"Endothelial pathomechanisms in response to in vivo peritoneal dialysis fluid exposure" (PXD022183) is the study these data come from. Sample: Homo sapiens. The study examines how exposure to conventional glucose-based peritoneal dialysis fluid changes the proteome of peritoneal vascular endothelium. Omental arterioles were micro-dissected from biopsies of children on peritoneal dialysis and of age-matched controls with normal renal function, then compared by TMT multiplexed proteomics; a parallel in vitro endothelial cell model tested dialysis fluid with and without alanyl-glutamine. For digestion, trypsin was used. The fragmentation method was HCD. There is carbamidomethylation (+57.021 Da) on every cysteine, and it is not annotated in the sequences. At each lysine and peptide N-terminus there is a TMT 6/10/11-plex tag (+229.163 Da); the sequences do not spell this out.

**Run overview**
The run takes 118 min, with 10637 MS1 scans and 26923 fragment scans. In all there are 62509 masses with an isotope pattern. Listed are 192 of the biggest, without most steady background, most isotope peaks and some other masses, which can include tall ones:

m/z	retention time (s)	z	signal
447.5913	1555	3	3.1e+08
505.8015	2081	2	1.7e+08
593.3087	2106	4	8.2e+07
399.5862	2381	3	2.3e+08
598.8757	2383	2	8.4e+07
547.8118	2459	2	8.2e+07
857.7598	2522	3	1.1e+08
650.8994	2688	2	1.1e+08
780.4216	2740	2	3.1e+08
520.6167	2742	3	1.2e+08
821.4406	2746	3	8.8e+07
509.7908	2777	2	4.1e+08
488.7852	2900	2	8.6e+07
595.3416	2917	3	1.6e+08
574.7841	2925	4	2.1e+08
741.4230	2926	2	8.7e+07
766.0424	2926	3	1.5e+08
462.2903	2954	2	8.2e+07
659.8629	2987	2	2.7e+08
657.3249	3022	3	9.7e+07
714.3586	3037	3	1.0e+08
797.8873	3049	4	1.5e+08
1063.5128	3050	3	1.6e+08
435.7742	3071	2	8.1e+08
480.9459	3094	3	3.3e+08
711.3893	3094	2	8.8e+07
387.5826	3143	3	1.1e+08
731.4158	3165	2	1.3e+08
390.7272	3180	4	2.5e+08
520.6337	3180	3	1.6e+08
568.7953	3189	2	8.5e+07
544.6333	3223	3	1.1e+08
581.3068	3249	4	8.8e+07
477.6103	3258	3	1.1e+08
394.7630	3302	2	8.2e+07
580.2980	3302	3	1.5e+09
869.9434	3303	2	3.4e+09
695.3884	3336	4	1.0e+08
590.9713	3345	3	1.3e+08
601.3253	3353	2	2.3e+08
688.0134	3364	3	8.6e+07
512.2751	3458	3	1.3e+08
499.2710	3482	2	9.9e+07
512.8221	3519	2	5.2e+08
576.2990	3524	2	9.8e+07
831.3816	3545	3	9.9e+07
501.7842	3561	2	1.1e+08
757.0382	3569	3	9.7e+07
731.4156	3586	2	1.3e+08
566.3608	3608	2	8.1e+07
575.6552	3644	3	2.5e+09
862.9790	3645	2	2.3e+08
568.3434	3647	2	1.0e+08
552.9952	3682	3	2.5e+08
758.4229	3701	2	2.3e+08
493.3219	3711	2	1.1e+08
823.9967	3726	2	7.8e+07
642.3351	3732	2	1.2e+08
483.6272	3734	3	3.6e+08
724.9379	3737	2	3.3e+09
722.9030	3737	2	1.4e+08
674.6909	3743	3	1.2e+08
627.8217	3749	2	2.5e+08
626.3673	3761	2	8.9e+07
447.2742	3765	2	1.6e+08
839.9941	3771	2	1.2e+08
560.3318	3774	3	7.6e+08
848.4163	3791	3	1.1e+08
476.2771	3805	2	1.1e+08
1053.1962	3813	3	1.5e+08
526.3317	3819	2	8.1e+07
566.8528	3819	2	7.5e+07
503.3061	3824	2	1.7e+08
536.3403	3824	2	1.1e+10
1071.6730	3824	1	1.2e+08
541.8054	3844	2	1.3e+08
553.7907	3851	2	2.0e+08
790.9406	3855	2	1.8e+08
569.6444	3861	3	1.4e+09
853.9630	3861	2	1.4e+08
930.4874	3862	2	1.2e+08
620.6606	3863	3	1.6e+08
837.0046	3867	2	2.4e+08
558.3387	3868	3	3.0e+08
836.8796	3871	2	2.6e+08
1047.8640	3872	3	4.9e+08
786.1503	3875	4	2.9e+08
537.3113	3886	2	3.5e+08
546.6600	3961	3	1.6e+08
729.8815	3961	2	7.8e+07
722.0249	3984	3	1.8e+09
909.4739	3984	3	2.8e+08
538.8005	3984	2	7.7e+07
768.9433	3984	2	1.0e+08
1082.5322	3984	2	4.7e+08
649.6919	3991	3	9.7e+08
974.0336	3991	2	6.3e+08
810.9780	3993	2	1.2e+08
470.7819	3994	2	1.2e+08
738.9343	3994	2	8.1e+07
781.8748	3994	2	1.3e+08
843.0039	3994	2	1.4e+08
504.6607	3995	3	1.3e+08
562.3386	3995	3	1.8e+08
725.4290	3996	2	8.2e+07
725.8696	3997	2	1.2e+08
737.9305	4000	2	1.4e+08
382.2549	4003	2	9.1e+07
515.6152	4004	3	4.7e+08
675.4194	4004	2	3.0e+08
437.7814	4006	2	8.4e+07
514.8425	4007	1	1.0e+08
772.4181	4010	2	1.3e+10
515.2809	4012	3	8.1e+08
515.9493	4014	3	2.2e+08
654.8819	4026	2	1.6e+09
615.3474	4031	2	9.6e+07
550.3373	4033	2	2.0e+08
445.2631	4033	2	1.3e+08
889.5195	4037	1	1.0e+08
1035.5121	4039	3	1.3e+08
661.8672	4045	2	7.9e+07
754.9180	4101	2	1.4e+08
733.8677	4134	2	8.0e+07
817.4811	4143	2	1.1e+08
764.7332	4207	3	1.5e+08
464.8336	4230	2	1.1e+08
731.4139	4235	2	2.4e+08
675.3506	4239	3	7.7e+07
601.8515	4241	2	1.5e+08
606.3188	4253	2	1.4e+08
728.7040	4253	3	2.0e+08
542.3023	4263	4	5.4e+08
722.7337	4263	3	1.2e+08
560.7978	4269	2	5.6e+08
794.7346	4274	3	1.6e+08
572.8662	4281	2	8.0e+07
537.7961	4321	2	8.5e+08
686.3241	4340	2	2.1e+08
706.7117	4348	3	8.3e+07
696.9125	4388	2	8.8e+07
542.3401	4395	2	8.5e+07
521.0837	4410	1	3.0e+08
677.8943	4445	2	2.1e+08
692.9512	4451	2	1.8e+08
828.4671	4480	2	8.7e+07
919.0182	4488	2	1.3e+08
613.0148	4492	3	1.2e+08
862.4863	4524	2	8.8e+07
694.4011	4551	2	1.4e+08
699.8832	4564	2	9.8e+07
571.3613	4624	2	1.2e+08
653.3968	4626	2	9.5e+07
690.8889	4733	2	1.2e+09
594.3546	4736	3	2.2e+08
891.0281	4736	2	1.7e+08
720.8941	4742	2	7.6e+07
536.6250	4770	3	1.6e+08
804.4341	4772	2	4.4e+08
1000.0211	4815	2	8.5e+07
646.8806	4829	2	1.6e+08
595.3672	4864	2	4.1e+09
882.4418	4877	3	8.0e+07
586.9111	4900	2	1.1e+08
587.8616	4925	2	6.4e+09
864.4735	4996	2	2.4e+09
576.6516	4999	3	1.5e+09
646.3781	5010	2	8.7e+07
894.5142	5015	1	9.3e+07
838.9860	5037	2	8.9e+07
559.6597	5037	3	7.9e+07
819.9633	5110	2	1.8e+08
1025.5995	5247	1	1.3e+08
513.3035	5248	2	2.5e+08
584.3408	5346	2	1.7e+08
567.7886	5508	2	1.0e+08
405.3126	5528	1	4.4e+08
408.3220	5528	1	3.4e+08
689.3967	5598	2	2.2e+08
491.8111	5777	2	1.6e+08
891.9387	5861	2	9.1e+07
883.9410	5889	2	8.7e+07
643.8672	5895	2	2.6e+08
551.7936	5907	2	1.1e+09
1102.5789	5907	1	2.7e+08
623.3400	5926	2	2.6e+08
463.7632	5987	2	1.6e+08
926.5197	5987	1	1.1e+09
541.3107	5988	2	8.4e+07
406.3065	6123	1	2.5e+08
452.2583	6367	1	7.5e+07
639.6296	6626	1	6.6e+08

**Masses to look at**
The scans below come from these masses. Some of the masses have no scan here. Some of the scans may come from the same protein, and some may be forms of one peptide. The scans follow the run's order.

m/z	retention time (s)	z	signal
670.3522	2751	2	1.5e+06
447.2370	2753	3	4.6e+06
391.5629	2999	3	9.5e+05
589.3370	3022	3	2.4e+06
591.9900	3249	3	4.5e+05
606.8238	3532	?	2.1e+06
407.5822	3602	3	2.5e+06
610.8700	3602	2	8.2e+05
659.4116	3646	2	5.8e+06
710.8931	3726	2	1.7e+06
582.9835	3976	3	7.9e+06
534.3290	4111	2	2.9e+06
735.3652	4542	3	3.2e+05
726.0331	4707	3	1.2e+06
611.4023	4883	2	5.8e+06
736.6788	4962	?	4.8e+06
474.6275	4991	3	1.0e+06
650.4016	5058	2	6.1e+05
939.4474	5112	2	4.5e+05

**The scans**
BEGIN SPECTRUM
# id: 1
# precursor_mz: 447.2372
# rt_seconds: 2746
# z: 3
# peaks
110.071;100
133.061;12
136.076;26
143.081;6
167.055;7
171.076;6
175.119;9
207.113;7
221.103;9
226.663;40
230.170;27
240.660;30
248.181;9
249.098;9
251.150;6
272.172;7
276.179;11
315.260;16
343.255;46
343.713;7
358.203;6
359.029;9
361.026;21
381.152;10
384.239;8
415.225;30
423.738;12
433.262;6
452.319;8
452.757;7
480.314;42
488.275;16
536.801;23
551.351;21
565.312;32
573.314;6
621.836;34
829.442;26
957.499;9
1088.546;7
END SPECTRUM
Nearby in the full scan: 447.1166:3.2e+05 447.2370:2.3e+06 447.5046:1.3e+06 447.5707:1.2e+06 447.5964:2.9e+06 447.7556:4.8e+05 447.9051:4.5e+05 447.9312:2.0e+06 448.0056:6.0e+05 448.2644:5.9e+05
Sequences that fit: {"LHAYDQHLN": "98%"}
From: U6 snRNA-associated Sm-like protein LSm3 (LSM3, P62310)
Fragment ions: 110.071 is imm H | 133.061 is y1 | 136.076 is imm Y | 230.170 is cleaved tag | 240.660 is b2++ | 251.150 is int. HL | 276.179 is b3++ | 315.260 is a1 | 343.255 is b1 | 381.152 is int. DQH | 415.225 is b5++ | 452.319 is a2 | 480.314 is b2 | 551.351 is b3 | 829.442 is b5 | 957.499 is b6

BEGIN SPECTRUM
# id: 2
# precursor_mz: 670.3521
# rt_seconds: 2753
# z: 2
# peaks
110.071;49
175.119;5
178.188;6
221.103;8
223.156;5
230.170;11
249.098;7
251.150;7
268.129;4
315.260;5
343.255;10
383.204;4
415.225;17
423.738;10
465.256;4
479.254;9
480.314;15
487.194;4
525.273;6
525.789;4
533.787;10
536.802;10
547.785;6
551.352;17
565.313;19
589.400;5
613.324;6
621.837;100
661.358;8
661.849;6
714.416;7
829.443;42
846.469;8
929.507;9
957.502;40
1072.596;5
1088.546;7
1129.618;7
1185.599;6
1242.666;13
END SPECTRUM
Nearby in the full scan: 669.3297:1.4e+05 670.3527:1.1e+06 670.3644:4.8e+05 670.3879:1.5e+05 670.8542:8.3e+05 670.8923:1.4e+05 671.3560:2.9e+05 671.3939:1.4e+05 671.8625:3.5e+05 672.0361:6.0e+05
The same neutral mass as scan 1, at another charge and at about the same time. The peaks in common include that scan's b1, b2, b3, b5, b5++ and b6.
Sequences that fit: {"LHAYDQHLN": "99%"}
From: U6 snRNA-associated Sm-like protein LSm3 (LSM3, P62310)
Fragment ions: 110.071 is imm H | 223.156 is int. HL-CO | 230.170 is cleaved tag | 251.150 is int. HL | 315.260 is a1 | 343.255 is b1 | 383.204 is y3 | 415.225 is b5++ | 479.254 is b6++ | 480.314 is b2 | 487.194 is int. HAYD | 547.785 is b7++ | 551.352 is b3 | 714.416 is b4 | 829.443 is b5 | 929.507 is a6 | 957.502 is b6

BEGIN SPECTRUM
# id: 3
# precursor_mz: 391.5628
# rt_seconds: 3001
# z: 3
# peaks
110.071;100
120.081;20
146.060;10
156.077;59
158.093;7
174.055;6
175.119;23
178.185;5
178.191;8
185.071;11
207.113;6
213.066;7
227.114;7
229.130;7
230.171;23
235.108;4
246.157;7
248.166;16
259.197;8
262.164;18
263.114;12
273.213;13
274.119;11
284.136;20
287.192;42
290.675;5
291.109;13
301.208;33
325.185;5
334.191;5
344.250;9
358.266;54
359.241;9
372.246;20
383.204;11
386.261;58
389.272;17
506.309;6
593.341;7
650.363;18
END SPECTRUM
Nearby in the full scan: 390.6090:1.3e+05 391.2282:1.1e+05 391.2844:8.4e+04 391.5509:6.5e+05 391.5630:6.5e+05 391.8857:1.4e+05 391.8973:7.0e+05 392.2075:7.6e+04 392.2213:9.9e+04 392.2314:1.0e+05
Sequences that fit: {"GVHGSFLAR": "99%"}
From: Tyrosine-protein phosphatase non-receptor type 6 (PTPN6, P29350)
Fragment ions: 110.071 is imm H | 120.081 is imm F | 158.093 is y1-NH3 | 175.119 is y1 | 207.113 is int. SF-CO | 229.130 is y2-NH3 | 230.171 is cleaved tag | 235.108 is int. SF | 246.157 is y2 | 259.197 is a1 | 262.164 is b3++ | 287.192 is b1 | 290.675 is b4++ | 325.185 is b5-H2O++ | 334.191 is b5++ | 358.266 is a2 | 359.241 is y3 | 386.261 is b2 | 506.309 is y4 | 593.341 is y5 | 650.363 is y6

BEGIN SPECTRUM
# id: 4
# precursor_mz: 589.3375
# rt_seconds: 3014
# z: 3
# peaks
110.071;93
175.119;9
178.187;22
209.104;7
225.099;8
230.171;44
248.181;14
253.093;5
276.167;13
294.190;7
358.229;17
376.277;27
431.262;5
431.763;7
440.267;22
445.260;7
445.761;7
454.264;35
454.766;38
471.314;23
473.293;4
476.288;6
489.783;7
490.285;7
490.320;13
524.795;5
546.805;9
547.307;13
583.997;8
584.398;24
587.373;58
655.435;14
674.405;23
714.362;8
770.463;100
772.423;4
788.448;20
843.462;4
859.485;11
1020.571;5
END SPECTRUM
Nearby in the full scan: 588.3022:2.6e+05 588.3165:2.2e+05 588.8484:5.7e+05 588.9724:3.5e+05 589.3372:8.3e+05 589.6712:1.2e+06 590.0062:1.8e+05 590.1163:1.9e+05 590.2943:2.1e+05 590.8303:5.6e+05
Sequences that fit: {"QLLADHANSPNK": "99%"}
From: Trifunctional enzyme subunit alpha, mitochondrial (HADHA, P40939)
Fragment ions: 110.071 is imm H | 209.104 is int. HA | 225.099 is int. DH-CO | 230.171 is cleaved tag | 253.093 is int. DH | 294.190 is y3++ | 358.229 is b1 | 376.277 is y1 | 445.260 is b6-H2O++ | 445.761 is b6-H2O++ isotope | 454.264 is b6++ | 454.766 is b6++ isotope | 471.314 is b2 | 473.293 is y2-NH3 | 489.783 is b7++ | 490.285 is b7++ isotope | 490.320 is y2 | 546.805 is b8++ | 584.398 is b3 | 587.373 is y3 | 655.435 is b4 | 674.405 is y4 | 770.463 is b5 | 788.448 is y5 | 859.485 is y6

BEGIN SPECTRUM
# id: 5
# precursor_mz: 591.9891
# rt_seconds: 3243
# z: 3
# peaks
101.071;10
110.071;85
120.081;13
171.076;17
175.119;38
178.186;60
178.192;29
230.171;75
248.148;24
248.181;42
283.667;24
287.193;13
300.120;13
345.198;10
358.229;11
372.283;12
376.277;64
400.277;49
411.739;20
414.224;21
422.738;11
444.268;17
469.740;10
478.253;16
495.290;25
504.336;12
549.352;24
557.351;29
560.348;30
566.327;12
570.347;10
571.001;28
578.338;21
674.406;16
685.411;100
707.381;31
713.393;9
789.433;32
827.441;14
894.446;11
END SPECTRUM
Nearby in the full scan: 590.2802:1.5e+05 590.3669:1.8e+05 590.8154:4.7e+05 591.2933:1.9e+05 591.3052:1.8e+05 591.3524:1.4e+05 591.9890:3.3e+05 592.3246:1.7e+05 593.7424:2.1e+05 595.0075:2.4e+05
Sequences that fit: {"DVLQHVDSM(+15.99)QK": "98%"}
From: Monoglyceride lipase (MGLL, Q99685)
Fragment ions: 101.071 is imm Q | 110.071 is imm H | 230.171 is cleaved tag | 345.198 is b1 | 376.277 is y1 | 411.739 is b5++ | 444.268 is b2 | 504.336 is y2 | 557.351 is b3 | 674.406 is y4-CH4SO | 685.411 is b4 | 789.433 is y5-CH4SO

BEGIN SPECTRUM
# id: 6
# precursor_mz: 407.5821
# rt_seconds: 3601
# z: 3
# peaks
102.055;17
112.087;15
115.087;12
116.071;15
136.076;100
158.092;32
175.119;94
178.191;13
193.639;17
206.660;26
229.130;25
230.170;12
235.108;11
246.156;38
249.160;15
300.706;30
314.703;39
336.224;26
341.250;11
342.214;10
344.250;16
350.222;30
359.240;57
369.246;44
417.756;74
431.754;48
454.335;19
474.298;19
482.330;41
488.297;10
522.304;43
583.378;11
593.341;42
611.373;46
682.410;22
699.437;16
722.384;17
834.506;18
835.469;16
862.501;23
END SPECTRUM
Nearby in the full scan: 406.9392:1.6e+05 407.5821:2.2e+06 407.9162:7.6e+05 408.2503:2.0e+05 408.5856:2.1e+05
Sequences that fit: {"RLEAYLAR": "99%"}
From: Nestin (NES, P48681)
Fragment ions: 102.055 is imm E | 112.087 is imm R-NH3 | 136.076 is imm Y | 158.092 is y1-NH3 | 175.119 is y1 | 193.639 is b1++ | 229.130 is y2-NH3 | 230.170 is cleaved tag | 235.108 is int. AY | 246.156 is y2 | 314.703 is b3++ | 342.214 is y3-NH3 | 350.222 is b4++ | 359.240 is y3 | 431.754 is b5++ | 482.330 is b2-NH3 | 488.297 is b6++ | 522.304 is y4 | 593.341 is y5 | 611.373 is b3-NH3 | 682.410 is b4-NH3 | 699.437 is b4 | 722.384 is y6 | 834.506 is a5 | 835.469 is y7 | 862.501 is b5

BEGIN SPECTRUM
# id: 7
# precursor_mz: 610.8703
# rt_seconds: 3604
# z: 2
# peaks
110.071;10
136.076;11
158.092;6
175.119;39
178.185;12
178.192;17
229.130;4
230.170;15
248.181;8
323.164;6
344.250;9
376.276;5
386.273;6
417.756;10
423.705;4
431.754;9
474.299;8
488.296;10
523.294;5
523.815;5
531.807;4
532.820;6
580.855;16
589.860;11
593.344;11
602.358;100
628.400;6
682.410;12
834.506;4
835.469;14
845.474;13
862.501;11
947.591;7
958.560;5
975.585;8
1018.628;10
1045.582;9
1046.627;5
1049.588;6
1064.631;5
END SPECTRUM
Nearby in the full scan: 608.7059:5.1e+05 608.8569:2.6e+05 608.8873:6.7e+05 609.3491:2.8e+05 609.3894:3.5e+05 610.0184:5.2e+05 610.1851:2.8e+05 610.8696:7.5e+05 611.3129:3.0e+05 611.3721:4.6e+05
Same neutral mass as scan 6, at another charge and at about the same time. Recurring here: that scan's b5, b5++, b6++, y1, y5 and y7.
Sequences that fit: {"RLEAYLAR": "98%"}
From: Nestin (NES, P48681)
Fragment ions: 136.076 is imm Y | 158.092 is y1-NH3 | 175.119 is y1 | 229.130 is y2-NH3 | 230.170 is cleaved tag | 386.273 is b1 | 431.754 is b5++ | 488.296 is b6++ | 523.815 is b7++ | 593.344 is y5 | 602.358 is parent-NH3++ | 628.400 is b3 | 682.410 is b4-NH3 | 834.506 is a5 | 835.469 is y7 | 845.474 is b5-NH3 | 862.501 is b5 | 947.591 is a6 | 958.560 is b6-NH3 | 975.585 is b6 | 1018.628 is a7 | 1046.627 is b7

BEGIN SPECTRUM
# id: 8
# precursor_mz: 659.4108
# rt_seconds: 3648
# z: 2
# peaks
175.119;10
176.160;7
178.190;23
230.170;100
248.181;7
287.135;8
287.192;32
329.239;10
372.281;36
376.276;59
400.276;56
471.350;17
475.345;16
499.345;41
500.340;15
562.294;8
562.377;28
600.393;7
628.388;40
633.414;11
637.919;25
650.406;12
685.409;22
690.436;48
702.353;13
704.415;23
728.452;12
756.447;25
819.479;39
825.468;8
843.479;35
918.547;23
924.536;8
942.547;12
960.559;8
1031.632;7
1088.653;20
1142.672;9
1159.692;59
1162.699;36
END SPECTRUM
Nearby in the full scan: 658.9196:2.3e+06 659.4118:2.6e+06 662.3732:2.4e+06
Sequences that fit: {"GLVEGASVK": "99%"}
From: Nestin (NES, P48681)
Fragment ions: 230.170 is cleaved tag | 287.192 is b1 | 372.281 is a2 | 376.276 is y1 | 400.276 is b2 | 471.350 is a3 | 475.345 is y2 | 499.345 is b3 | 562.377 is y3 | 600.393 is a4 | 628.388 is b4 | 633.414 is y4 | 650.406 is parent-H2O++ | 685.409 is b5 | 690.436 is y5 | 728.452 is a6 | 756.447 is b6 | 819.479 is y6 | 825.468 is b7-H2O | 843.479 is b7 | 918.547 is y7 | 924.536 is b8-H2O | 942.547 is b8 | 1031.632 is y8

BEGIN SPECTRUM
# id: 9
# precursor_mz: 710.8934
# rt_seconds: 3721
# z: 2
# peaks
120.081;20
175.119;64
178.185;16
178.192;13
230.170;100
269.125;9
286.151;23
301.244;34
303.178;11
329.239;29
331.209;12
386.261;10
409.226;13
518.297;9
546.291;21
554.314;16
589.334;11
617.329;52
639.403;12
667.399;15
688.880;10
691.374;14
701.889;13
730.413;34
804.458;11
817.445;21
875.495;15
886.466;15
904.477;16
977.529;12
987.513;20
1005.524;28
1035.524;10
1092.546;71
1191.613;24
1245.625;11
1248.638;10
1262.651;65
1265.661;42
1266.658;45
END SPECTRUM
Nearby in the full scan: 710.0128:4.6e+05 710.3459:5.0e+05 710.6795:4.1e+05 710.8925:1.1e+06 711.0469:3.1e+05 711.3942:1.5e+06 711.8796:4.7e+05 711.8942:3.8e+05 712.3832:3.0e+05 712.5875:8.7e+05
Sequences that fit: {"VGCALSSTIQR": "99%"}
From: Methanethiol oxidase (SELENBP1, Q13228)
Fragment ions: 175.119 is y1 | 230.170 is cleaved tag | 286.151 is y2-NH3 | 301.244 is a1 | 303.178 is y2 | 329.239 is b1 | 386.261 is b2 | 518.297 is a3 | 546.291 is b3 | 589.334 is a4 | 617.329 is b4 | 691.374 is y6 | 701.889 is parent-H2O++ | 730.413 is b5 | 804.458 is y7 | 817.445 is b6 | 875.495 is y8 | 886.466 is b7-H2O | 904.477 is b7 | 977.529 is a8 | 987.513 is b8-H2O | 1005.524 is b8 | 1035.524 is y9 | 1092.546 is y10

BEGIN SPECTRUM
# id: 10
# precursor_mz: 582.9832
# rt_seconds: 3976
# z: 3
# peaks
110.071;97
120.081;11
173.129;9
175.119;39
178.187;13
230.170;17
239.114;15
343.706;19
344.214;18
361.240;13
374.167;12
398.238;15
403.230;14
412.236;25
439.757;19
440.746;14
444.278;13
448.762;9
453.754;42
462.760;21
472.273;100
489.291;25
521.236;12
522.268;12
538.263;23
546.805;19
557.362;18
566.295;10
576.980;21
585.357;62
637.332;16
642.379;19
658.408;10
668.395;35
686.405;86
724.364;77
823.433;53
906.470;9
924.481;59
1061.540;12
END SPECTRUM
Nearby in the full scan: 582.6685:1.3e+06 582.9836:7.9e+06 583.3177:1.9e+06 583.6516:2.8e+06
Sequences that fit: {"NQITHTVSVFSER": "99%"}
From: Collagen alpha-6(VI) chain (COL6A6, A6NMZ7)
Fragment ions: 110.071 is imm H | 120.081 is imm F | 175.119 is y1 | 230.170 is cleaved tag | 239.114 is int. TH | 344.214 is b1 | 374.167 is y3-NH3 | 403.230 is b5-H2O++ | 412.236 is b5++ | 444.278 is a2 | 453.754 is b6-H2O++ | 462.760 is b6++ | 472.273 is b2 | 521.236 is y4-NH3 | 522.268 is y9-H2O++ | 538.263 is y4 | 546.805 is b8-H2O++ | 557.362 is a3 | 576.980 is parent-H2O+++ | 585.357 is b3 | 637.332 is y5 | 658.408 is a4 | 668.395 is b4-H2O | 686.405 is b4 | 724.364 is y6 | 823.433 is y7 | 906.470 is y8-H2O | 924.481 is y8 | 1061.540 is y9

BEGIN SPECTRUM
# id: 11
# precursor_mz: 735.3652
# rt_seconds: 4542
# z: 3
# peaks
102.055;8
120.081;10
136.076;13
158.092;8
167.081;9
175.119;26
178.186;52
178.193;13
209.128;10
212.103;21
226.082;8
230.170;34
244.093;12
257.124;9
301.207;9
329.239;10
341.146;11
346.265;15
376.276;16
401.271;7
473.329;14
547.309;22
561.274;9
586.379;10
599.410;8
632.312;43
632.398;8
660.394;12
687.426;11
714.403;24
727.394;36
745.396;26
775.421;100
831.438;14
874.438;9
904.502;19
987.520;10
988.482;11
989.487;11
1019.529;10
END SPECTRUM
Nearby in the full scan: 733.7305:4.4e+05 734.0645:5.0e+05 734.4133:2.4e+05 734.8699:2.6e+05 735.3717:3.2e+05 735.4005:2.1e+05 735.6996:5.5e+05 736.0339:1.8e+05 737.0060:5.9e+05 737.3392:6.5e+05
Sequences that fit: {"VW(+31.99)LDPNETNEIANANSR": "90%"}
From: Large ribosomal subunit protein eL19 (RPL19, P84098)
Fragment ions: 102.055 is imm E | 158.092 is y1-NH3 | 175.119 is y1 | 212.103 is int. PN | 226.082 is int. NE-H2O | 230.170 is cleaved tag | 244.093 is int. NE | 257.124 is int. ANA | 329.239 is b1 | 341.146 is int. PNE | 547.309 is b2 | 561.274 is y5 | 632.312 is y6 | 632.398 is a3 | 660.394 is b3 | 745.396 is y7 | 775.421 is b4 | 874.438 is y8 | 988.482 is y9 | 989.487 is y9 isotope

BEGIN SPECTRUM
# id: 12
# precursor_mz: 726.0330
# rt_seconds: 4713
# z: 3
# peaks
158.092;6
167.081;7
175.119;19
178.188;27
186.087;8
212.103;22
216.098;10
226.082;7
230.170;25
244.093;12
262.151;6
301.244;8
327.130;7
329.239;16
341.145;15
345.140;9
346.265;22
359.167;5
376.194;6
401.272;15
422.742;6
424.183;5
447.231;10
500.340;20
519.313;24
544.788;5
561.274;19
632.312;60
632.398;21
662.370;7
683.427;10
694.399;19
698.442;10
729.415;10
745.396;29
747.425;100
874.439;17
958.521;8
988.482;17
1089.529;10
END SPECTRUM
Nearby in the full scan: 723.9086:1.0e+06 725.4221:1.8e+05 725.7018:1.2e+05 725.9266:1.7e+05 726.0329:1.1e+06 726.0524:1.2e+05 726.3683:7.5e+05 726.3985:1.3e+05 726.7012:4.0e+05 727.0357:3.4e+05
Relative to scan 11, the neutral mass is about 28.00 Da lighter. The peaks in common include that scan's b1, y1, y5, y6, y7, y8 and y9. Moved by the same mass: scan 11's b2 to 519.313, b3 to 632.398, b4 to 747.425.
Sequences that fit: {"VW(+3.99)LDPNETNEIANANSR": "90%"}
From: Large ribosomal subunit protein eL19 (RPL19, P84098)
Fragment ions: 158.092 is y1-NH3 | 175.119 is y1 | 186.087 is int. AN | 212.103 is int. PN | 216.098 is int. TN | 226.082 is int. NE-H2O | 230.170 is cleaved tag | 244.093 is int. NE | 262.151 is y2 | 301.244 is a1 | 327.130 is int. DPN | 329.239 is b1 | 341.145 is int. PNE | 345.140 is int. NET | 359.167 is y3-NH3 | 376.194 is y3 | 447.231 is y4 | 519.313 is b2 | 561.274 is y5 | 632.312 is y6 | 632.398 is b3 | 729.415 is b4-H2O | 745.396 is y7 | 747.425 is b4 | 874.439 is y8 | 958.521 is b6 | 988.482 is y9 | 1089.529 is y10

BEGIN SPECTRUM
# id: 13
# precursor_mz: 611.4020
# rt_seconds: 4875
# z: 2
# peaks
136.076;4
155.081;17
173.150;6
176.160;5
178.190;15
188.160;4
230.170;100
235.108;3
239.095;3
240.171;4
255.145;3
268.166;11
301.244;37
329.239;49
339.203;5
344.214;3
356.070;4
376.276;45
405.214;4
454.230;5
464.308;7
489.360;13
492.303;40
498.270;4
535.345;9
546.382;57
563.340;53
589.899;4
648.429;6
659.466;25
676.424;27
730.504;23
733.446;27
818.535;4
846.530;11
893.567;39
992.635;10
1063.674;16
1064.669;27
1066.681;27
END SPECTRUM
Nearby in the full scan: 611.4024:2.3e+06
Sequences that fit: {"VYAIGIK": "99%"}
From: Collagen alpha-6(VI) chain (COL6A6, A6NMZ7)
Fragment ions: 136.076 is imm Y | 230.170 is cleaved tag | 235.108 is int. YA | 301.244 is a1 | 329.239 is b1 | 376.276 is y1 | 405.214 is int. YAIG | 464.308 is a2 | 489.360 is y2 | 492.303 is b2 | 535.345 is a3 | 546.382 is y3 | 563.340 is b3 | 648.429 is a4 | 659.466 is y4 | 676.424 is b4 | 730.504 is y5 | 733.446 is b5 | 818.535 is a6 | 846.530 is b6 | 893.567 is y6

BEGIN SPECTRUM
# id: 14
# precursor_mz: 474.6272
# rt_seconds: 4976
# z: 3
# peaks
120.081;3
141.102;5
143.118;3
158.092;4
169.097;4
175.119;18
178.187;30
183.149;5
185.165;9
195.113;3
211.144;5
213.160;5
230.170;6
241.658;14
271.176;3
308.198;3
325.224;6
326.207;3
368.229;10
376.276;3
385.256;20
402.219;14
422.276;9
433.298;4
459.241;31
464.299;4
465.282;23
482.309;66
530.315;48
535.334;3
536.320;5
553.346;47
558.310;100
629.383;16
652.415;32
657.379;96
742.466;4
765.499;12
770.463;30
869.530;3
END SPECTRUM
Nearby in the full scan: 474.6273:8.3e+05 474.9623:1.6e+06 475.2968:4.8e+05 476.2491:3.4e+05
Sequences that fit: {"GDGVVLVAPPLR": "99%"}
From: U6 snRNA-associated Sm-like protein LSm3 (LSM3, P62310)
Fragment ions: 141.102 is int. AP-CO | 158.092 is y1-NH3 | 169.097 is int. AP | 175.119 is y1 | 183.149 is int. PL-CO | 185.165 is int. VL-CO | 195.113 is int. PP | 211.144 is int. PL | 213.160 is int. VL | 230.170 is cleaved tag | 241.658 is y4++ | 271.176 is y2-NH3 | 308.198 is int. PPL | 368.229 is y3-NH3 | 385.256 is y3 | 402.219 is b2 | 459.241 is b3 | 464.299 is y4-H2O | 465.282 is y4-NH3 | 482.309 is y4 | 530.315 is a4 | 536.320 is y5-NH3 | 553.346 is y5 | 558.310 is b4 | 629.383 is a5 | 652.415 is y6 | 657.379 is b5 | 742.466 is a6 | 765.499 is y7 | 770.463 is b6 | 869.530 is b7

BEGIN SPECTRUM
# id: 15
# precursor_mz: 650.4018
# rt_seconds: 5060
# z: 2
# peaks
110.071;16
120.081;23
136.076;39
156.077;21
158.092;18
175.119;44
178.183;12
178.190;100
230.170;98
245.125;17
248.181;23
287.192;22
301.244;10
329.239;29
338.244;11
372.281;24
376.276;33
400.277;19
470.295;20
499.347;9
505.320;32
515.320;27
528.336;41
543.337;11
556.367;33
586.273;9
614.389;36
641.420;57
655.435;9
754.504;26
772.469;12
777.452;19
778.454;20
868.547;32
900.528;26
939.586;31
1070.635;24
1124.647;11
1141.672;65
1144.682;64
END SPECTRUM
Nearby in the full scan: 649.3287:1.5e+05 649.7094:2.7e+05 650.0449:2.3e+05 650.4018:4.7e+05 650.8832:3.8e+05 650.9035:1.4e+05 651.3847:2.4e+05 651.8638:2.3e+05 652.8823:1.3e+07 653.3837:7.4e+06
Sequences that fit: {"GIQLLNAVSR": "99%"}
From: Monoglyceride lipase (MGLL, Q99685)
Fragment ions: 158.092 is y1-NH3 | 175.119 is y1 | 230.170 is cleaved tag | 245.125 is y2-NH3 | 287.192 is b1 | 372.281 is a2 | 400.277 is b2 | 528.336 is b3 | 641.420 is b4 | 754.504 is b5 | 772.469 is y7 | 868.547 is b6 | 900.528 is y8 | 939.586 is b7

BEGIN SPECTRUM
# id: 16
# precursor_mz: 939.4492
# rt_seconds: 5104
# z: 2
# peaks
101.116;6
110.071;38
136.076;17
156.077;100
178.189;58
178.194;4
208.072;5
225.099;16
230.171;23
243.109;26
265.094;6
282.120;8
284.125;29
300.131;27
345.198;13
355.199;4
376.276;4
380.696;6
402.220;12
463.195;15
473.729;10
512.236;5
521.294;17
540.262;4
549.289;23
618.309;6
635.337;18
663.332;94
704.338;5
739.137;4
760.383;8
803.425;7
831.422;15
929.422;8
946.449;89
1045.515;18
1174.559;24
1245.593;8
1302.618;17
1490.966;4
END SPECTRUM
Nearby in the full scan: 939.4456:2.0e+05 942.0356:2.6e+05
Sequences that fit: {"DGFNPADVEAGLYGSH": "99%"}
From: Methanethiol oxidase (SELENBP1, Q13228)
Fragment ions: 110.071 is imm H | 136.076 is imm Y | 156.077 is y1 | 225.099 is y2-H2O | 230.171 is cleaved tag | 243.109 is y2 | 282.120 is y3-H2O | 284.125 is int. PAD | 300.131 is y3 | 345.198 is b1 | 402.220 is b2 | 463.195 is y4 | 512.236 is int. PADVE | 521.294 is a3 | 549.289 is b3 | 635.337 is a4 | 663.332 is b4 | 704.338 is y7 | 760.383 is b5 | 803.425 is a6 | 831.422 is b6 | 929.422 is b7-NH3 | 946.449 is b7 | 1045.515 is b8 | 1174.559 is b9 | 1245.593 is b10 | 1302.618 is b11

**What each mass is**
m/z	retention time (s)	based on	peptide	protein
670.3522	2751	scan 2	LHAYDQHLN	LSM3
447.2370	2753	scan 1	LHAYDQHLN	LSM3
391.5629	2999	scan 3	GVHGSFLAR	PTPN6
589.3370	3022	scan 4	QLLADHANSPNK	HADHA
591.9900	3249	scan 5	DVLQHVDSM(+15.99)QK	MGLL
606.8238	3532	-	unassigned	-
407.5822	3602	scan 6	RLEAYLAR	NES
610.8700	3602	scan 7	RLEAYLAR	NES
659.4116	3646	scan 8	GLVEGASVK	NES
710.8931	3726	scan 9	VGCALSSTIQR	SELENBP1
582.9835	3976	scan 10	NQITHTVSVFSER	COL6A6
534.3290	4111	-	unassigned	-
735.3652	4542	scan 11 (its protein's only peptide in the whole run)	VW(+31.99)LDPNETNEIANANSR	RPL19 (rests on one peptide)
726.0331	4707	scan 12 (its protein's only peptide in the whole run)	VW(+3.99)LDPNETNEIANANSR	RPL19 (rests on one peptide)
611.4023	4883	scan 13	VYAIGIK	COL6A6
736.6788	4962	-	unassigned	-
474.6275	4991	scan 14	GDGVVLVAPPLR	LSM3
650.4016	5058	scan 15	GIQLLNAVSR	MGLL
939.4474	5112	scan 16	DGFNPADVEAGLYGSH	SELENBP1

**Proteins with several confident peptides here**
- Scans 1, 2 and 14: 2 peptides of U6 snRNA-associated Sm-like protein LSm3 (LSM3, P62310). These scans cover residues 43-51 and 89-100 of its 102 residues.
- Scans 5 and 15: 2 peptides of Monoglyceride lipase (MGLL, Q99685). These scans cover residues 99-109 and 210-219 of its 303 residues.
- Scans 6, 7 and 8: 2 peptides of Nestin (NES, P48681). These scans cover residues 18-25 and 1024-1032 of its 1621 residues.
- Scans 9 and 16: 2 peptides of Methanethiol oxidase (SELENBP1, Q13228). These scans cover residues 212-227 and 266-276 of its 472 residues.
- Scans 10 and 13: 2 peptides of Collagen alpha-6(VI) chain (COL6A6, A6NMZ7). These scans cover residues 409-421 and 567-573 of its 2263 residues.